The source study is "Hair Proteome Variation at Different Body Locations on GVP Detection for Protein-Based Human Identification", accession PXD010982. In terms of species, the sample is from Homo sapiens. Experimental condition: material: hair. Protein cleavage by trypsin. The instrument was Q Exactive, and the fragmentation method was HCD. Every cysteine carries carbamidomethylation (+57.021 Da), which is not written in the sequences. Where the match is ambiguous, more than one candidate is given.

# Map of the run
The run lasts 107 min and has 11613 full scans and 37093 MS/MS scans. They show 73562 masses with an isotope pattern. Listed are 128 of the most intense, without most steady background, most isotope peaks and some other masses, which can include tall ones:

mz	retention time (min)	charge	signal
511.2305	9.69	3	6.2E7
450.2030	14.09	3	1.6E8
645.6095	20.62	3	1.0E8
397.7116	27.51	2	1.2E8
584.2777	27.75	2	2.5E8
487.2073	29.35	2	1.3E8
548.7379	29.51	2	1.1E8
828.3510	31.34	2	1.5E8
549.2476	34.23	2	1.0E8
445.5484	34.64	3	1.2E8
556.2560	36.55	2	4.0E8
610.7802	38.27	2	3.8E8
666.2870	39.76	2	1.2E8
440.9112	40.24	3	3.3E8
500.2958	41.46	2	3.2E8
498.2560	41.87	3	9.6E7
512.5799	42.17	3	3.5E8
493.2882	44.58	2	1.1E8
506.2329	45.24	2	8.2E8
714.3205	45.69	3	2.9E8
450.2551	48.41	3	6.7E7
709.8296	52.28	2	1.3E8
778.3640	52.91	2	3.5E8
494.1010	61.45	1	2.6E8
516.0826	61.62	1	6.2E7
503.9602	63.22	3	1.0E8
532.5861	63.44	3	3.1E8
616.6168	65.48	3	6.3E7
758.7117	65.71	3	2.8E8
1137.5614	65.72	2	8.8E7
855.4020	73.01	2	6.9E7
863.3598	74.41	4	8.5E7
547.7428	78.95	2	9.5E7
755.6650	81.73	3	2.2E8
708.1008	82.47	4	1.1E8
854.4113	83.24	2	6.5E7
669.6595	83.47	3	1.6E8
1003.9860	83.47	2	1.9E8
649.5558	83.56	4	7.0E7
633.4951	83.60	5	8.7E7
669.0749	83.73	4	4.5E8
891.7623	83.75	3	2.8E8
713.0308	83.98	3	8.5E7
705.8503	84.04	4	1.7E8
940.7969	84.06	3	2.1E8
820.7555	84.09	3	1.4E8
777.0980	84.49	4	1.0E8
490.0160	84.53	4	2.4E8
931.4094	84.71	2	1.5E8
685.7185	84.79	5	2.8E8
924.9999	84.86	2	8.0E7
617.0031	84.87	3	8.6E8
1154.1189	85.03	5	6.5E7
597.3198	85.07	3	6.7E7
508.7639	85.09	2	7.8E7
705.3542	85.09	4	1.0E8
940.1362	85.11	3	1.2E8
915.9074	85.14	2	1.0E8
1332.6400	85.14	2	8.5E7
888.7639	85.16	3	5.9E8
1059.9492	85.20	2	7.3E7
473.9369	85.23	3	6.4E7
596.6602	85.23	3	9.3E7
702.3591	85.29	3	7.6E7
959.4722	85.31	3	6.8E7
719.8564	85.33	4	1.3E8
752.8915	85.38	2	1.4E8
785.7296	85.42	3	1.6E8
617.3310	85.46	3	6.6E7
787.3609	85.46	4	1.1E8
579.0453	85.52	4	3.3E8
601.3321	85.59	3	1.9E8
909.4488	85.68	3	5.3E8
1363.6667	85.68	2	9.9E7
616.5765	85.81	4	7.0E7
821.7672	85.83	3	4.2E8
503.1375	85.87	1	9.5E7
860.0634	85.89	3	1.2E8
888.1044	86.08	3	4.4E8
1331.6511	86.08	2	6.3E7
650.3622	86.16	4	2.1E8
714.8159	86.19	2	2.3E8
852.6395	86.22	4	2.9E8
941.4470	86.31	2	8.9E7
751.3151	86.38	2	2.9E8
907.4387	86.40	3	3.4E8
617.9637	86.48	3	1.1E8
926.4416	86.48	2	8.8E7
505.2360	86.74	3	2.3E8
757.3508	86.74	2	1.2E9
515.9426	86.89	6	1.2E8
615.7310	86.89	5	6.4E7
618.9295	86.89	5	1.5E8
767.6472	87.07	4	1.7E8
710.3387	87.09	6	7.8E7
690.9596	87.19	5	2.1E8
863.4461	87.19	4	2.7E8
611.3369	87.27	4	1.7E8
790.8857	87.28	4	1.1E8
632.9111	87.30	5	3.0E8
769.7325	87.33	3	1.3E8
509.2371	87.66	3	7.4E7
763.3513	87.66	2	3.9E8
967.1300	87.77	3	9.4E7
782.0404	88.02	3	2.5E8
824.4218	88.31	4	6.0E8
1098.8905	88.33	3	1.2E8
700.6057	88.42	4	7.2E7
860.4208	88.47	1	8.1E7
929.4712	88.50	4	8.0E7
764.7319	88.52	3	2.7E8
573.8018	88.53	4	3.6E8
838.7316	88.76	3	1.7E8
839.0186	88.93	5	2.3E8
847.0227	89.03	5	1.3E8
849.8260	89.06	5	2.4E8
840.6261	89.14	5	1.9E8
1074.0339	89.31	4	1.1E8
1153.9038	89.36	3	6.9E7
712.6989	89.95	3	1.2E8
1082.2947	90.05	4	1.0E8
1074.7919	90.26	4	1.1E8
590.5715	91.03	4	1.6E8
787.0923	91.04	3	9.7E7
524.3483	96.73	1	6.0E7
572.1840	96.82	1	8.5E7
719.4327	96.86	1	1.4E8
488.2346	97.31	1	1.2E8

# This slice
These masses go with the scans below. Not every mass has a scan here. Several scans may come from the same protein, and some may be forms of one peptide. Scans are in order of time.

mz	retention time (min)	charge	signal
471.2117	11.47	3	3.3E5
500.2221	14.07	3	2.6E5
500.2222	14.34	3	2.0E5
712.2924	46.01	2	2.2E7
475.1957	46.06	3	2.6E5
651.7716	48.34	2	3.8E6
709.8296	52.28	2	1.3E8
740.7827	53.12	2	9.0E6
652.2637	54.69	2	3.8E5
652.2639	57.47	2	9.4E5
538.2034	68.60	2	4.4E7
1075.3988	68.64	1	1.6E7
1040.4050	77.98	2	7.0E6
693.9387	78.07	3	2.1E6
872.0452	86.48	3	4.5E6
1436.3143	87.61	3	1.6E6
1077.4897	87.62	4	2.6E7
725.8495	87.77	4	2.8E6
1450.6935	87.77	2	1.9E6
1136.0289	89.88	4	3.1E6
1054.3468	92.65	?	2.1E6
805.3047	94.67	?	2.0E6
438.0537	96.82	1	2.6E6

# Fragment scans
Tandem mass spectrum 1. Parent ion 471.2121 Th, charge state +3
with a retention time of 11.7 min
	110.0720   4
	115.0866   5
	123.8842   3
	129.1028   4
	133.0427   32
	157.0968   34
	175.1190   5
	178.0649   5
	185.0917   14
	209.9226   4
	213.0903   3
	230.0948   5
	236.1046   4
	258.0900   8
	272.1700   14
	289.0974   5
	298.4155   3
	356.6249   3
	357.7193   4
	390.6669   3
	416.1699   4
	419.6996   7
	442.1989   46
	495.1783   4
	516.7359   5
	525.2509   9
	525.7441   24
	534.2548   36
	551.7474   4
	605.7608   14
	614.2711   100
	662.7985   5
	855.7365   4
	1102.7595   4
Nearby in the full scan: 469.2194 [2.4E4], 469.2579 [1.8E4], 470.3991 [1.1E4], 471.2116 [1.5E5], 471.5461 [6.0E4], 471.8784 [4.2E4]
Sequence: SPCQTSCYRPR
Chance of being right: 0.99
Next best: none close
Labelled peaks:
133.0427 → Imm-C(cam)
157.0968 → a2
175.1190 → y1
185.0917 → b2
230.0948 → internal-PC-CO
258.0900 → internal-PC
272.1700 → y2
289.0974 → internal-CQ
419.6996 → y6++
442.1989 → y10+++
525.2509 → y8-H2O++
525.7441 → y8-NH3++
534.2548 → y8++
605.7608 → y9-NH3++
614.2711 → y9++
662.7985 → y10++

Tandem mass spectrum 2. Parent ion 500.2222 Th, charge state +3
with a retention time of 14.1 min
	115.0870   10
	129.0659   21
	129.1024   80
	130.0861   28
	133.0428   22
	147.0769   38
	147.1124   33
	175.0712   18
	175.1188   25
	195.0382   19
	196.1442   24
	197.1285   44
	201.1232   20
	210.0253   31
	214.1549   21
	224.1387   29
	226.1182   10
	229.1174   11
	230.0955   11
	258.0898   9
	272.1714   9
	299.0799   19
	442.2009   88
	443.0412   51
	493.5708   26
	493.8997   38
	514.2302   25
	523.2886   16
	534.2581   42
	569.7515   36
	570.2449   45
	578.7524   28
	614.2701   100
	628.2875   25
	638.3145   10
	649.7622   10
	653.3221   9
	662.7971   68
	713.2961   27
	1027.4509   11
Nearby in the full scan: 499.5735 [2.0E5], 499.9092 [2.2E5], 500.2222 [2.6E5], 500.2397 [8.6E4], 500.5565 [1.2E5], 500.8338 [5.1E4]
Compared with scan 1, the neutral mass is about 87.03 Da heavier. Recurring here: scan 1's y1, y2, y8++, y9++, y10++ and y10+++.
Sequence: SSPCQTSCYRPR
Chance of being right: 0.90
Next best: none close
Labelled peaks:
133.0428 → Imm-C(cam)
147.0769 → a2
175.0712 → b2
175.1188 → y1
272.1714 → y2
442.2009 → y10+++
534.2581 → y8++
614.2701 → y9++
662.7971 → y10++

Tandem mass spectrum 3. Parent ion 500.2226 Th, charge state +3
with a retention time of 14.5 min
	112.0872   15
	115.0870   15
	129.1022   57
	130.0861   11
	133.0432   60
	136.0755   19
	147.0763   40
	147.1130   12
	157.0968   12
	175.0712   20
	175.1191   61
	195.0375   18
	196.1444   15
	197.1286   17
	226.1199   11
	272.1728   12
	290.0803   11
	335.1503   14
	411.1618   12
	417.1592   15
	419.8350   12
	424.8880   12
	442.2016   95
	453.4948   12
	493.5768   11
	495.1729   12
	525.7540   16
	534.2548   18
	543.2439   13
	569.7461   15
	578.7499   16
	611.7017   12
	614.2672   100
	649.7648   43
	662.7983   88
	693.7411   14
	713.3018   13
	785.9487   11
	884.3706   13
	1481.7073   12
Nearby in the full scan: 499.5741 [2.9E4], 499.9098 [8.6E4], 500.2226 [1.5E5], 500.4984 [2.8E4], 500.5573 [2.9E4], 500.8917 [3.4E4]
Same precursor as scan 2 and at about the same time. The peaks in common include that scan's b2, y1, y2, y8++, y9++, y10++ and y10+++.
Sequence: SSPCQTSCYRPR
Chance of being right: 0.90
Next best: none close
Labelled peaks:
112.0872 → Imm-R-NH3
133.0432 → Imm-C(cam)
136.0755 → Imm-Y
147.0763 → a2
175.0712 → b2
175.1191 → y1
272.1728 → y2
442.2016 → y10+++
534.2548 → y8++
614.2672 → y9++
662.7983 → y10++

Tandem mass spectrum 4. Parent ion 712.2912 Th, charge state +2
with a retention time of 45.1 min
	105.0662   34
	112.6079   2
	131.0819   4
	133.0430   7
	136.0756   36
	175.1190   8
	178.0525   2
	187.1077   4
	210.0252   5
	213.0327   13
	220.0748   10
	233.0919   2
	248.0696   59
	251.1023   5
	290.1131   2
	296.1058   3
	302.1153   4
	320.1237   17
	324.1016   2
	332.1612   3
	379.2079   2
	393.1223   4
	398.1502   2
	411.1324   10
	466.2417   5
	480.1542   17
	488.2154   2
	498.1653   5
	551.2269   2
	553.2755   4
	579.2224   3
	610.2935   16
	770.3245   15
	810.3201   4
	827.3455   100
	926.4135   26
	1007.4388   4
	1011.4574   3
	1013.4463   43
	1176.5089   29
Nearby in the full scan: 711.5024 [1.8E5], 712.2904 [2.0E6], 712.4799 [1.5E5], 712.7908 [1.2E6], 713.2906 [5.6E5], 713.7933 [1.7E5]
Sequence: SCYSVGCGSSGFR
Chance of being right: 0.99
Next best: none close
Labelled peaks:
133.0430 → Imm-C(cam)
136.0756 → Imm-Y
175.1190 → y1
187.1077 → internal-SV
220.0748 → a2
233.0919 → internal-YS-H2O
248.0696 → b2
251.1023 → internal-YS
296.1058 → internal-CY-CO
324.1016 → internal-CY
379.2079 → y3
393.1223 → b3-H2O
411.1324 → b3
466.2417 → y4
480.1542 → b4-H2O
498.1653 → b4
553.2755 → y5
579.2224 → b5-H2O
610.2935 → y6
770.3245 → y7
810.3201 → y8-NH3
827.3455 → y8
926.4135 → y9
1013.4463 → y10
1176.5089 → y11

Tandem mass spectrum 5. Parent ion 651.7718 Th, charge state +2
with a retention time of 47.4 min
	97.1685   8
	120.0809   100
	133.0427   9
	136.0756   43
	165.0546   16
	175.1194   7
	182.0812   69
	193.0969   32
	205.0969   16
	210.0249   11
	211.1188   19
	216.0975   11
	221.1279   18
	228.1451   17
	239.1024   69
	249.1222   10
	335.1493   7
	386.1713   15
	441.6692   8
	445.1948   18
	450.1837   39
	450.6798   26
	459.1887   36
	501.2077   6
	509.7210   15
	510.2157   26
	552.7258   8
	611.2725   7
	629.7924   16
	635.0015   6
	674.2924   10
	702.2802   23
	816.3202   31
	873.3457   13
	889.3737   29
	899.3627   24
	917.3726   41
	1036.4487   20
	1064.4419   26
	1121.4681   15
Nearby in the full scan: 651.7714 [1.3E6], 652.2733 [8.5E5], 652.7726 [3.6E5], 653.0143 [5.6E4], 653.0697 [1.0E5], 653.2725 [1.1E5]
Sequence: ARCGPCNTFGY
Chance of being right: 0.99
Next best: none close
Labelled peaks:
120.0809 → Imm-F
133.0427 → Imm-C(cam)
136.0756 → Imm-Y
182.0812 → y1
205.0969 → internal-FG
211.1188 → b2-NH3
216.0975 → internal-NT
221.1279 → internal-TF-CO
228.1451 → b2
239.1024 → y2
249.1222 → internal-TF
386.1713 → y3
445.1948 → b4
450.1837 → b8-H2O++
450.6798 → b8-NH3++
459.1887 → b8++
552.7258 → b10-NH3++
702.2802 → b6
816.3202 → b7
889.3737 → a8
899.3627 → b8-H2O
917.3726 → b8
1036.4487 → a9
1064.4419 → b9
1121.4681 → b10

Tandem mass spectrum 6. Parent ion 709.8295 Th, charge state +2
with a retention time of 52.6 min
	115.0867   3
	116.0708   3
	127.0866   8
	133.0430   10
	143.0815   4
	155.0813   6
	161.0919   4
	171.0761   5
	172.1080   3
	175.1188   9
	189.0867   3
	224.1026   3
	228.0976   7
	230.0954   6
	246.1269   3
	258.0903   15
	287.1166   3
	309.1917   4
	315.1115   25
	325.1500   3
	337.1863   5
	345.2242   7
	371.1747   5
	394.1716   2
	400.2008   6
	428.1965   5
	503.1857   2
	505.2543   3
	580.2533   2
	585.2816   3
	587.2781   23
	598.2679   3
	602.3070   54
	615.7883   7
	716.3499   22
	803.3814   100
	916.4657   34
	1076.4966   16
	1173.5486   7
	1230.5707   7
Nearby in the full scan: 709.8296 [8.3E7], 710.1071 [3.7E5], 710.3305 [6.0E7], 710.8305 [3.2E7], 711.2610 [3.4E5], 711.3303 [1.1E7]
Sequence: STGPCISNPCGLR
Chance of being right: 0.99
Next best: none close
Labelled peaks:
127.0866 → internal-GP-CO
133.0430 → Imm-C(cam)
155.0813 → internal-GP
161.0919 → a2
171.0761 → b2-H2O
175.1188 → y1
189.0867 → b2
228.0976 → b3-H2O
230.0954 → internal-PC-CO
258.0903 → internal-PC
315.1115 → internal-GPC
325.1500 → b4-H2O
345.2242 → y3
371.1747 → internal-PCI
428.1965 → internal-GPCI
503.1857 → b5
505.2543 → y4
585.2816 → y5-NH3
587.2781 → y10++
598.2679 → b6-H2O
602.3070 → y5
615.7883 → y11++
716.3499 → y6
803.3814 → y7
916.4657 → y8
1076.4966 → y9
1173.5486 → y10
1230.5707 → y11

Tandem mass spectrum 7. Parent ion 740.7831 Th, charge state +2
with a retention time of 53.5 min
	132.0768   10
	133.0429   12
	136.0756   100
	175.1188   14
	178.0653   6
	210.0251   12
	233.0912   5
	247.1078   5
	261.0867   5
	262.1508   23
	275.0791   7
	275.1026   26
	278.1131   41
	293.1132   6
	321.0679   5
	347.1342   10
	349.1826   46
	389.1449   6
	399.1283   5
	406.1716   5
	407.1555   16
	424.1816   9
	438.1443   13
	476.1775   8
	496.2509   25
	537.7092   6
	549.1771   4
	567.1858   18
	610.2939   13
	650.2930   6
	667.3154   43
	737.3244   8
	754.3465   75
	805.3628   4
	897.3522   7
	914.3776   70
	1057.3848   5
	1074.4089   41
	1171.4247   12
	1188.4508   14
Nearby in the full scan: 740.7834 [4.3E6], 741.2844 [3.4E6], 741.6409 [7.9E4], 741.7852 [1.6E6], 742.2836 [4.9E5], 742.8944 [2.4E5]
Sequence: (ac)-SYNCCSGNFSSR
Chance of being right: 0.99
Next best: none close
Labelled peaks:
133.0429 → Imm-C(cam)
136.0756 → Imm-Y
175.1188 → y1
262.1508 → y2
275.0791 → internal-NC
275.1026 → b2-H2O
278.1131 → internal-YN
293.1132 → b2
321.0679 → internal-CC
349.1826 → y3
389.1449 → b3-H2O
406.1716 → internal-SGNF
407.1555 → b3
438.1443 → internal-YNC
496.2509 → y4
537.7092 → y9++
549.1771 → b4-H2O
567.1858 → b4
610.2939 → y5
650.2930 → y6-NH3
667.3154 → y6
737.3244 → y7-NH3
754.3465 → y7
897.3522 → y8-NH3
914.3776 → y8
1057.3848 → y9-NH3
1074.4089 → y9
1171.4247 → y10-NH3
1188.4508 → y10

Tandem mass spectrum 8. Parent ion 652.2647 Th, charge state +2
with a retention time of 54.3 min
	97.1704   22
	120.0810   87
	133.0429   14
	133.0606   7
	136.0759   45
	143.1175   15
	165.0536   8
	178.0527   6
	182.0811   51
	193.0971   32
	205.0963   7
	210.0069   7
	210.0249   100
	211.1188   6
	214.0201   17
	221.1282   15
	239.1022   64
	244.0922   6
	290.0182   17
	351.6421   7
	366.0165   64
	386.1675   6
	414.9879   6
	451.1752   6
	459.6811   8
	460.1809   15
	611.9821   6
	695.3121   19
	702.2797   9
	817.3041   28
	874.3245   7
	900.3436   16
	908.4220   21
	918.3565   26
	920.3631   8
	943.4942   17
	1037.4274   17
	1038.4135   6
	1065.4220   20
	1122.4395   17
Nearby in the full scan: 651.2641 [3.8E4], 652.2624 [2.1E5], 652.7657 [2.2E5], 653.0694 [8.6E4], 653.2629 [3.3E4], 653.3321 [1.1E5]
Relative to scan 5, the neutral mass is about 0.99 Da heavier. Recurring here: that scan's b6, y1, y2 and y3. Shifted by that mass, divided by the ion's charge: scan 5's b7 to 817.3041, b8 to 918.3565, b8++ to 459.6811, b9 to 1065.4220, b10 to 1122.4395.
Sequence: ARCGPCN(deam)TFGY
Chance of being right: 0.99
Next best: none close
Labelled peaks:
120.0810 → Imm-F
133.0429 → Imm-C(cam)
136.0759 → Imm-Y
182.0811 → y1
205.0963 → internal-FG
211.1188 → b2-NH3
239.1022 → y2
351.6421 → b6++
386.1675 → y3
459.6811 → b8++
702.2797 → b6
817.3041 → b7
900.3436 → b8-H2O
918.3565 → b8
1037.4274 → a9
1065.4220 → b9
1122.4395 → b10

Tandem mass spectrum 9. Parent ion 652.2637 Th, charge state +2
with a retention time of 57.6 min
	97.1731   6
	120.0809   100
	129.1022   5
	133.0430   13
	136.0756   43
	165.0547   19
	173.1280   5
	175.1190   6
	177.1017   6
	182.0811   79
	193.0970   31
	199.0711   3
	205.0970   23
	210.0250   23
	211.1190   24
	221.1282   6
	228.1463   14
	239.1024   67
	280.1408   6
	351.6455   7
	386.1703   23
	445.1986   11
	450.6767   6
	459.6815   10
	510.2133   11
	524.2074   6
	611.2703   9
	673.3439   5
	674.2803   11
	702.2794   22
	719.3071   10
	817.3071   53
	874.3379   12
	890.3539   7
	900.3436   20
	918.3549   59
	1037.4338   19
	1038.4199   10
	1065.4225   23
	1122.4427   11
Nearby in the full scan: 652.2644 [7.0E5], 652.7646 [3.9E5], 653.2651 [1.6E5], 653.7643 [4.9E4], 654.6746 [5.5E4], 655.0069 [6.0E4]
Same precursor as scan 8, but 3 min later. The peaks in common include scan 8's b7, b8, b8++, b9, b10, y1, y2 and y3.
Sequence: ARCGPCN(deam)TFGY
Chance of being right: 0.99
Next best: none close
Labelled peaks:
120.0809 → Imm-F
133.0430 → Imm-C(cam)
136.0756 → Imm-Y
177.1017 → internal-FG-CO
182.0811 → y1
205.0970 → internal-FG
211.1190 → b2-NH3
228.1463 → b2
239.1024 → y2
351.6455 → b6++
386.1703 → y3
445.1986 → b4
450.6767 → b8-H2O++
459.6815 → b8++
524.2074 → b9-H2O++
702.2794 → b6
817.3071 → b7
890.3539 → a8
900.3436 → b8-H2O
918.3549 → b8
1037.4338 → a9
1065.4225 → b9
1122.4427 → b10

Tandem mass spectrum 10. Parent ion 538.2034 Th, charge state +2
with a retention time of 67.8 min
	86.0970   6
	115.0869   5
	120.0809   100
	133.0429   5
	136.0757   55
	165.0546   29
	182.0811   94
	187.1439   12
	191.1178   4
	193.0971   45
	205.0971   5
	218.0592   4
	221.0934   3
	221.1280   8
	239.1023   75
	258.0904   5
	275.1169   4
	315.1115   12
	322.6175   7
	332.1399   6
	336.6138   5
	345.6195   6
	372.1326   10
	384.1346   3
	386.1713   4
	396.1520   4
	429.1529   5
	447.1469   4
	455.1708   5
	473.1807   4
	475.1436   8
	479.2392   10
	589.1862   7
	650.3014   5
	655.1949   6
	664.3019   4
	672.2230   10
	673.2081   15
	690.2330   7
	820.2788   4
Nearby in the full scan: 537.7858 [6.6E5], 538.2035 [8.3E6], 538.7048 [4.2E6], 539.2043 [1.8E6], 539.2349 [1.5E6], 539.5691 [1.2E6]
Relative to scan 5, the neutral mass is about 227.14 Da lighter. The peaks in common include that scan's y1, y2 and y3. Moved by the same mass: that scan's b4 to 218.0592 (b2 here), b6 to 475.1436 (b4 here), b7 to 589.1862 (b5 here), b8 to 690.2330 (b6 here).
Sequence: CGPCNTFGY
Chance of being right: 0.99
Next best: none close
Labelled peaks:
120.0809 → Imm-F
133.0429 → a1
136.0757 → Imm-Y
182.0811 → y1
205.0971 → internal-FG
218.0592 → b2
221.0934 → y2-H2O
239.1023 → y2
258.0904 → internal-PC
315.1115 → b3
372.1326 → internal-PCN
386.1713 → y3
429.1529 → internal-GPCN
447.1469 → a4
473.1807 → internal-PCNT
475.1436 → b4
589.1862 → b5
672.2230 → b6-H2O
673.2081 → b6-NH3
690.2330 → b6
820.2788 → b7-NH3

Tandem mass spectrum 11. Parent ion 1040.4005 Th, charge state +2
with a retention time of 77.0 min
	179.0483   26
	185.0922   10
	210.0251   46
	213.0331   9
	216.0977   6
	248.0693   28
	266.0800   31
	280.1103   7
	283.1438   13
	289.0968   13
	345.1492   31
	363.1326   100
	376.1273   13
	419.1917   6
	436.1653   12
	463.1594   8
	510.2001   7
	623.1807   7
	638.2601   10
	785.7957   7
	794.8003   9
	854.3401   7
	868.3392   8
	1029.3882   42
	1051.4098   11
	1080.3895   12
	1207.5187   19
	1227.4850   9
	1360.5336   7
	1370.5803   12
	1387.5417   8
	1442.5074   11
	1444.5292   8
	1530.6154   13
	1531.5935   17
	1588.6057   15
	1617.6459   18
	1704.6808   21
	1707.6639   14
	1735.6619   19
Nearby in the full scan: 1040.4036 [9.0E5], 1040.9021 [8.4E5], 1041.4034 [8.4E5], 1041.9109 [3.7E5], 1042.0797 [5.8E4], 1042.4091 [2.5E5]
Sequence: SCQSSCYRPTCGSGFYY
Chance of being right: 0.99
Next best: none close
Labelled peaks:
216.0977 → internal-QS
248.0693 → b2
289.0968 → internal-CQ
345.1492 → y2
376.1273 → b3
463.1594 → b4
785.7957 → b14-H2O++
794.8003 → b14++
868.3392 → b15++
1029.3882 → b8
1051.4098 → y9
1207.5187 → y10
1227.4850 → b10
1370.5803 → y11
1444.5292 → b12
1530.6154 → y12
1531.5935 → b13
1588.6057 → b14
1617.6459 → y13
1704.6808 → y14
1707.6639 → a15
1735.6619 → b15

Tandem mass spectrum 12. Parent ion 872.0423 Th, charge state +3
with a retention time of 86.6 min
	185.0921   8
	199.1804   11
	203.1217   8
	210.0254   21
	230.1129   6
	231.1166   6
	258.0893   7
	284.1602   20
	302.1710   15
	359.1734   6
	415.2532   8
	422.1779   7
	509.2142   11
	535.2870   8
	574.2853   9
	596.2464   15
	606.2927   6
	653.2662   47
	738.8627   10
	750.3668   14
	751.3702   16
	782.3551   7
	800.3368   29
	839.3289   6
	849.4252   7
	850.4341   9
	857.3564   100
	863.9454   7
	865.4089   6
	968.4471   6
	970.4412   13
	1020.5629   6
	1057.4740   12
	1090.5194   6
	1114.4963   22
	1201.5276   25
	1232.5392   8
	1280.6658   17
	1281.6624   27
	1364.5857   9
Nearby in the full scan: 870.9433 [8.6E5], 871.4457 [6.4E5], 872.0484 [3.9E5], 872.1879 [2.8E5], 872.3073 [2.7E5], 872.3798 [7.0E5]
Sequence: TSLLCSPCQ(deam)TTYSGSLGFGSSSCR
Chance of being right: 0.80
Next best: TSLLCSPCQTTYSGSLGFGSSSCR selected as M+1 - 0.10
Labelled peaks (best match):
185.0921 → internal-SP
258.0893 → internal-PC
284.1602 → b3-H2O
302.1710 → b3
415.2532 → b4
422.1779 → y3
509.2142 → y4
596.2464 → y5
653.2662 → y6
800.3368 → y7
857.3564 → y8
970.4412 → y9
1057.4740 → y10
1114.4963 → y11
1201.5276 → y12
1232.5392 → b11-H2O
1364.5857 → y13

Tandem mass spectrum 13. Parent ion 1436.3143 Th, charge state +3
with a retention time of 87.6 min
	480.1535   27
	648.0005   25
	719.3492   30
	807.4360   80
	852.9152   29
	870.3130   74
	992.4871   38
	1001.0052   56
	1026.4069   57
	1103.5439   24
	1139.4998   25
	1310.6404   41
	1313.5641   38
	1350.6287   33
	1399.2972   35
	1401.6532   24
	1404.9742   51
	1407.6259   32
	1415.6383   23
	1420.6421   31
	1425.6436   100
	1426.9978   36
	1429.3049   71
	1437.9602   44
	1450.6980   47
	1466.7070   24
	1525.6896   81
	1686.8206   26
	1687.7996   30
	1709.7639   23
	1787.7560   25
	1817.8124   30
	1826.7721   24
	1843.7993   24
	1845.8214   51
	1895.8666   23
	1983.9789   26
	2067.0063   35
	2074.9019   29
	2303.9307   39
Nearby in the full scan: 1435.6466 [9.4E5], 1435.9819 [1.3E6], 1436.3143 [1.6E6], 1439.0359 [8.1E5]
Sequence: SCYSVGCGSSGFRSLGYGGCGFPSLGYGVGFCRPTYLASR selected as M+3
Chance of being right: 0.60
Next best: none close
Labelled peaks:
480.1535 → b4-H2O
807.4360 → y7
992.4871 → y18-NH3++
1001.0052 → y18++
1310.6404 → y11-NH3
1429.3049 → parent-H2O+++
1466.7070 → y13-NH3
1686.8206 → y15-NH3
1845.8214 → y35-NH3++
1983.9789 → y18-NH3
2303.9307 → b22

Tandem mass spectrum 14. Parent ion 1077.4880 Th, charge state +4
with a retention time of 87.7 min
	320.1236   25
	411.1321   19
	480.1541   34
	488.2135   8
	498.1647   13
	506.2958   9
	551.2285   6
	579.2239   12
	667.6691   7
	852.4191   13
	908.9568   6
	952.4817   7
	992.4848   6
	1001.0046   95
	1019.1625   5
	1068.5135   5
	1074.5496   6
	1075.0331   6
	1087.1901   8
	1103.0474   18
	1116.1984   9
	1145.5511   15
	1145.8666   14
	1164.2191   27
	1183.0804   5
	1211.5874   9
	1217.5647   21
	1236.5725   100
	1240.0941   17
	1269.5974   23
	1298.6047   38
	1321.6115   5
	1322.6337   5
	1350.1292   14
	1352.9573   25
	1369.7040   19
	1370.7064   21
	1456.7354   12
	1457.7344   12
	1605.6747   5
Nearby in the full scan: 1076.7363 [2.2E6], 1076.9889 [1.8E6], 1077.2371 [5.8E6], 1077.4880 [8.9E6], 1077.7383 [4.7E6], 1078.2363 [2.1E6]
Sequence: SCYSVGCGSSGFRSLGYGGCGFPSLGYGVGFCRPTYLASR selected as M+3
Chance of being right: 0.99
Next best: none close
Labelled peaks:
411.1321 → b3
480.1541 → b4-H2O
498.1647 → b4
579.2239 → b5-H2O
667.6691 → y18+++
852.4191 → y15++
908.9568 → y16++
952.4817 → y17++
992.4848 → y18-NH3++
1001.0046 → y18++
1019.1625 → y28+++
1074.5496 → y19++
1087.1901 → y30+++
1103.0474 → y20++
1116.1984 → y31+++
1164.2191 → y33+++
1183.0804 → y21++
1211.5874 → y22++
1217.5647 → y34+++
1236.5725 → y35+++
1240.0941 → y23++
1269.5974 → y36+++
1298.6047 → y37+++
1321.6115 → y24++
1350.1292 → y25++
1352.9573 → y38+++
1605.6747 → b15

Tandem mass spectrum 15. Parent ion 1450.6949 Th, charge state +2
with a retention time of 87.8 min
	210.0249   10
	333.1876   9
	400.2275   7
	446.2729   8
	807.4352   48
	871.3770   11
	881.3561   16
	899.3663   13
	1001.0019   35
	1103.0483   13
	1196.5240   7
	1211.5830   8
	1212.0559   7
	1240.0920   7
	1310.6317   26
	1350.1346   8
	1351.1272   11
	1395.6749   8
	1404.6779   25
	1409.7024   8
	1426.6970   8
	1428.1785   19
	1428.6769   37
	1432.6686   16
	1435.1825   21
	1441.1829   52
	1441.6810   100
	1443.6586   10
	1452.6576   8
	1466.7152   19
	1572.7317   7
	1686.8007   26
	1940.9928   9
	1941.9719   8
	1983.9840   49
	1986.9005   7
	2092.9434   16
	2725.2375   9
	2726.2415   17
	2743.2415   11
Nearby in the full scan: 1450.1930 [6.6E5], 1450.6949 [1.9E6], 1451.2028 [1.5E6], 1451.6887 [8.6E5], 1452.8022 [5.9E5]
Sequence: SLGYGGCGFPSLGYGVGFCRPTYLASR selected as M+1
Chance of being right: 0.90
Next best: none close
Labelled peaks:
333.1876 → y3
446.2729 → y4
807.4352 → y7
871.3770 → a9
881.3561 → b9-H2O
899.3663 → b9
1001.0019 → y18++
1103.0483 → y20++
1196.5240 → b12
1211.5830 → y22++
1240.0920 → y23++
1310.6317 → y11-NH3
1350.1346 → y25++
1409.7024 → y12-NH3
1441.1829 → parent-H2O++
1441.6810 → parent-NH3++
1466.7152 → y13-NH3
1572.7317 → b16
1686.8007 → y15-NH3
1983.9840 → y18-NH3
2092.9434 → b20
2725.2375 → b26
2726.2415 → b26 M+1

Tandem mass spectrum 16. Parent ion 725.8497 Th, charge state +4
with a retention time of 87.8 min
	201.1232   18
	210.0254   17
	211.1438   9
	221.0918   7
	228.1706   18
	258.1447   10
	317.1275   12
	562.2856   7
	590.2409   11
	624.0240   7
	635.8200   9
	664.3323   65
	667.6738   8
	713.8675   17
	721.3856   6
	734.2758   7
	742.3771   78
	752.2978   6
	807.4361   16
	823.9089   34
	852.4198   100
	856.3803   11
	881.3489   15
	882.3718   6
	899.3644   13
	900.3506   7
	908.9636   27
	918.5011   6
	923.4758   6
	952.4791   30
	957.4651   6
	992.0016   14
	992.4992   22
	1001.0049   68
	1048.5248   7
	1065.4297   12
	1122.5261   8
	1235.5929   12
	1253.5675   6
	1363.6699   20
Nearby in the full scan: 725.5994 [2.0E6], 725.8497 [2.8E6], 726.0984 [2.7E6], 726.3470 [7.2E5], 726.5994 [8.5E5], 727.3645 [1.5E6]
Sequence: SLGYGGCGFPSLGYGVGFCRPTYLASR selected as M+1
Chance of being right: 0.99
Next best: none close
Labelled peaks:
201.1232 → b2
221.0918 → internal-GY
258.1447 → b3
562.2856 → y9++
635.8200 → y10++
664.3323 → y11++
667.6738 → y18+++
713.8675 → y12++
742.3771 → y13++
752.2978 → b8
807.4361 → y7
823.9089 → y14++
852.4198 → y15++
899.3644 → b9
908.9636 → y16++
952.4791 → y17++
992.0016 → y18-H2O++
992.4992 → y18-NH3++
1001.0049 → y18++
1253.5675 → b13

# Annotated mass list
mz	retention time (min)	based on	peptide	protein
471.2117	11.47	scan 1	SPCQTSCYRPR	KRTAP13-1 (or a close relative)
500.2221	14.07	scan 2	SSPCQTSCYRPR	KRTAP13-1 (or a close relative)
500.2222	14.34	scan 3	SSPCQTSCYRPR	KRTAP13-1 (or a close relative)
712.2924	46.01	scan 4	SCYSVGCGSSGFR	KRTAP13-1 (or a close relative)
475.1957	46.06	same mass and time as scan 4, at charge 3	SCYSVGCGSSGFR	KRTAP13-1 (or a close relative)
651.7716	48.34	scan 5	ARCGPCNTFGY	KRT33A (or a close relative)
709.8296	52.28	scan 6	STGPCISNPCGLR	KRT33A (or a close relative)
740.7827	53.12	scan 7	(ac)-SYNCCSGNFSSR	KRTAP13-1 (or a close relative)
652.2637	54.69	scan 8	ARCGPCN(deam)TFGY	KRT33A (or a close relative)
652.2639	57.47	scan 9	ARCGPCN(deam)TFGY	KRT33A (or a close relative)
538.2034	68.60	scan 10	CGPCNTFGY	KRT33A (or a close relative)
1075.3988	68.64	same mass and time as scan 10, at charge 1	CGPCNTFGY	KRT33A (or a close relative)
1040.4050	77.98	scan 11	SCQSSCYRPTCGSGFYY	KRTAP13-1 (or a close relative)
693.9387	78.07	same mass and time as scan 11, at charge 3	SCQSSCYRPTCGSGFYY	KRTAP13-1 (or a close relative)
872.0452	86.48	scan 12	TSLLCSPCQ(deam)TTYSGSLGFGSSSCR (uncertain)	KRTAP13-1 (or a close relative)
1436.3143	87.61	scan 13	SCYSVGCGSSGFRSLGYGGCGFPSLGYGVGFCRPTYLASR selected as M+3 (uncertain)	KRTAP13-1 (or a close relative), if the peptide is right
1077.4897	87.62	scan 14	SCYSVGCGSSGFRSLGYGGCGFPSLGYGVGFCRPTYLASR selected as M+3	KRTAP13-1 (or a close relative)
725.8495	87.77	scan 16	SLGYGGCGFPSLGYGVGFCRPTYLASR selected as M+1	KRTAP13-1 (or a close relative)
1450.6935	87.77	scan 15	SLGYGGCGFPSLGYGVGFCRPTYLASR selected as M+1	KRTAP13-1 (or a close relative)
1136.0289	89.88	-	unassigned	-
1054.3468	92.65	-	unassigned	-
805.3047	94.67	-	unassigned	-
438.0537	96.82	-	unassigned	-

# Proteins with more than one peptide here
- Scans 1, 2, 3, 4, 7, 11, 12, 14, 15 and 16: 8 peptides of Keratin-associated protein 13-1 (KRTAP13-1, Q8IUC0). These scans cover residues 2-13, 73-108 and 116-172 of its 172 residues. 3 of the peptides could also come from a close relative. Scan 13 may belong here too.
- Scans 5, 6, 8, 9 and 10: 3 peptides of Keratin, type I cuticular Ha3-I (KRT33A, O76009). These scans cover residues 381-404 of its 404 residues. 1 of the peptides could also come from a close relative.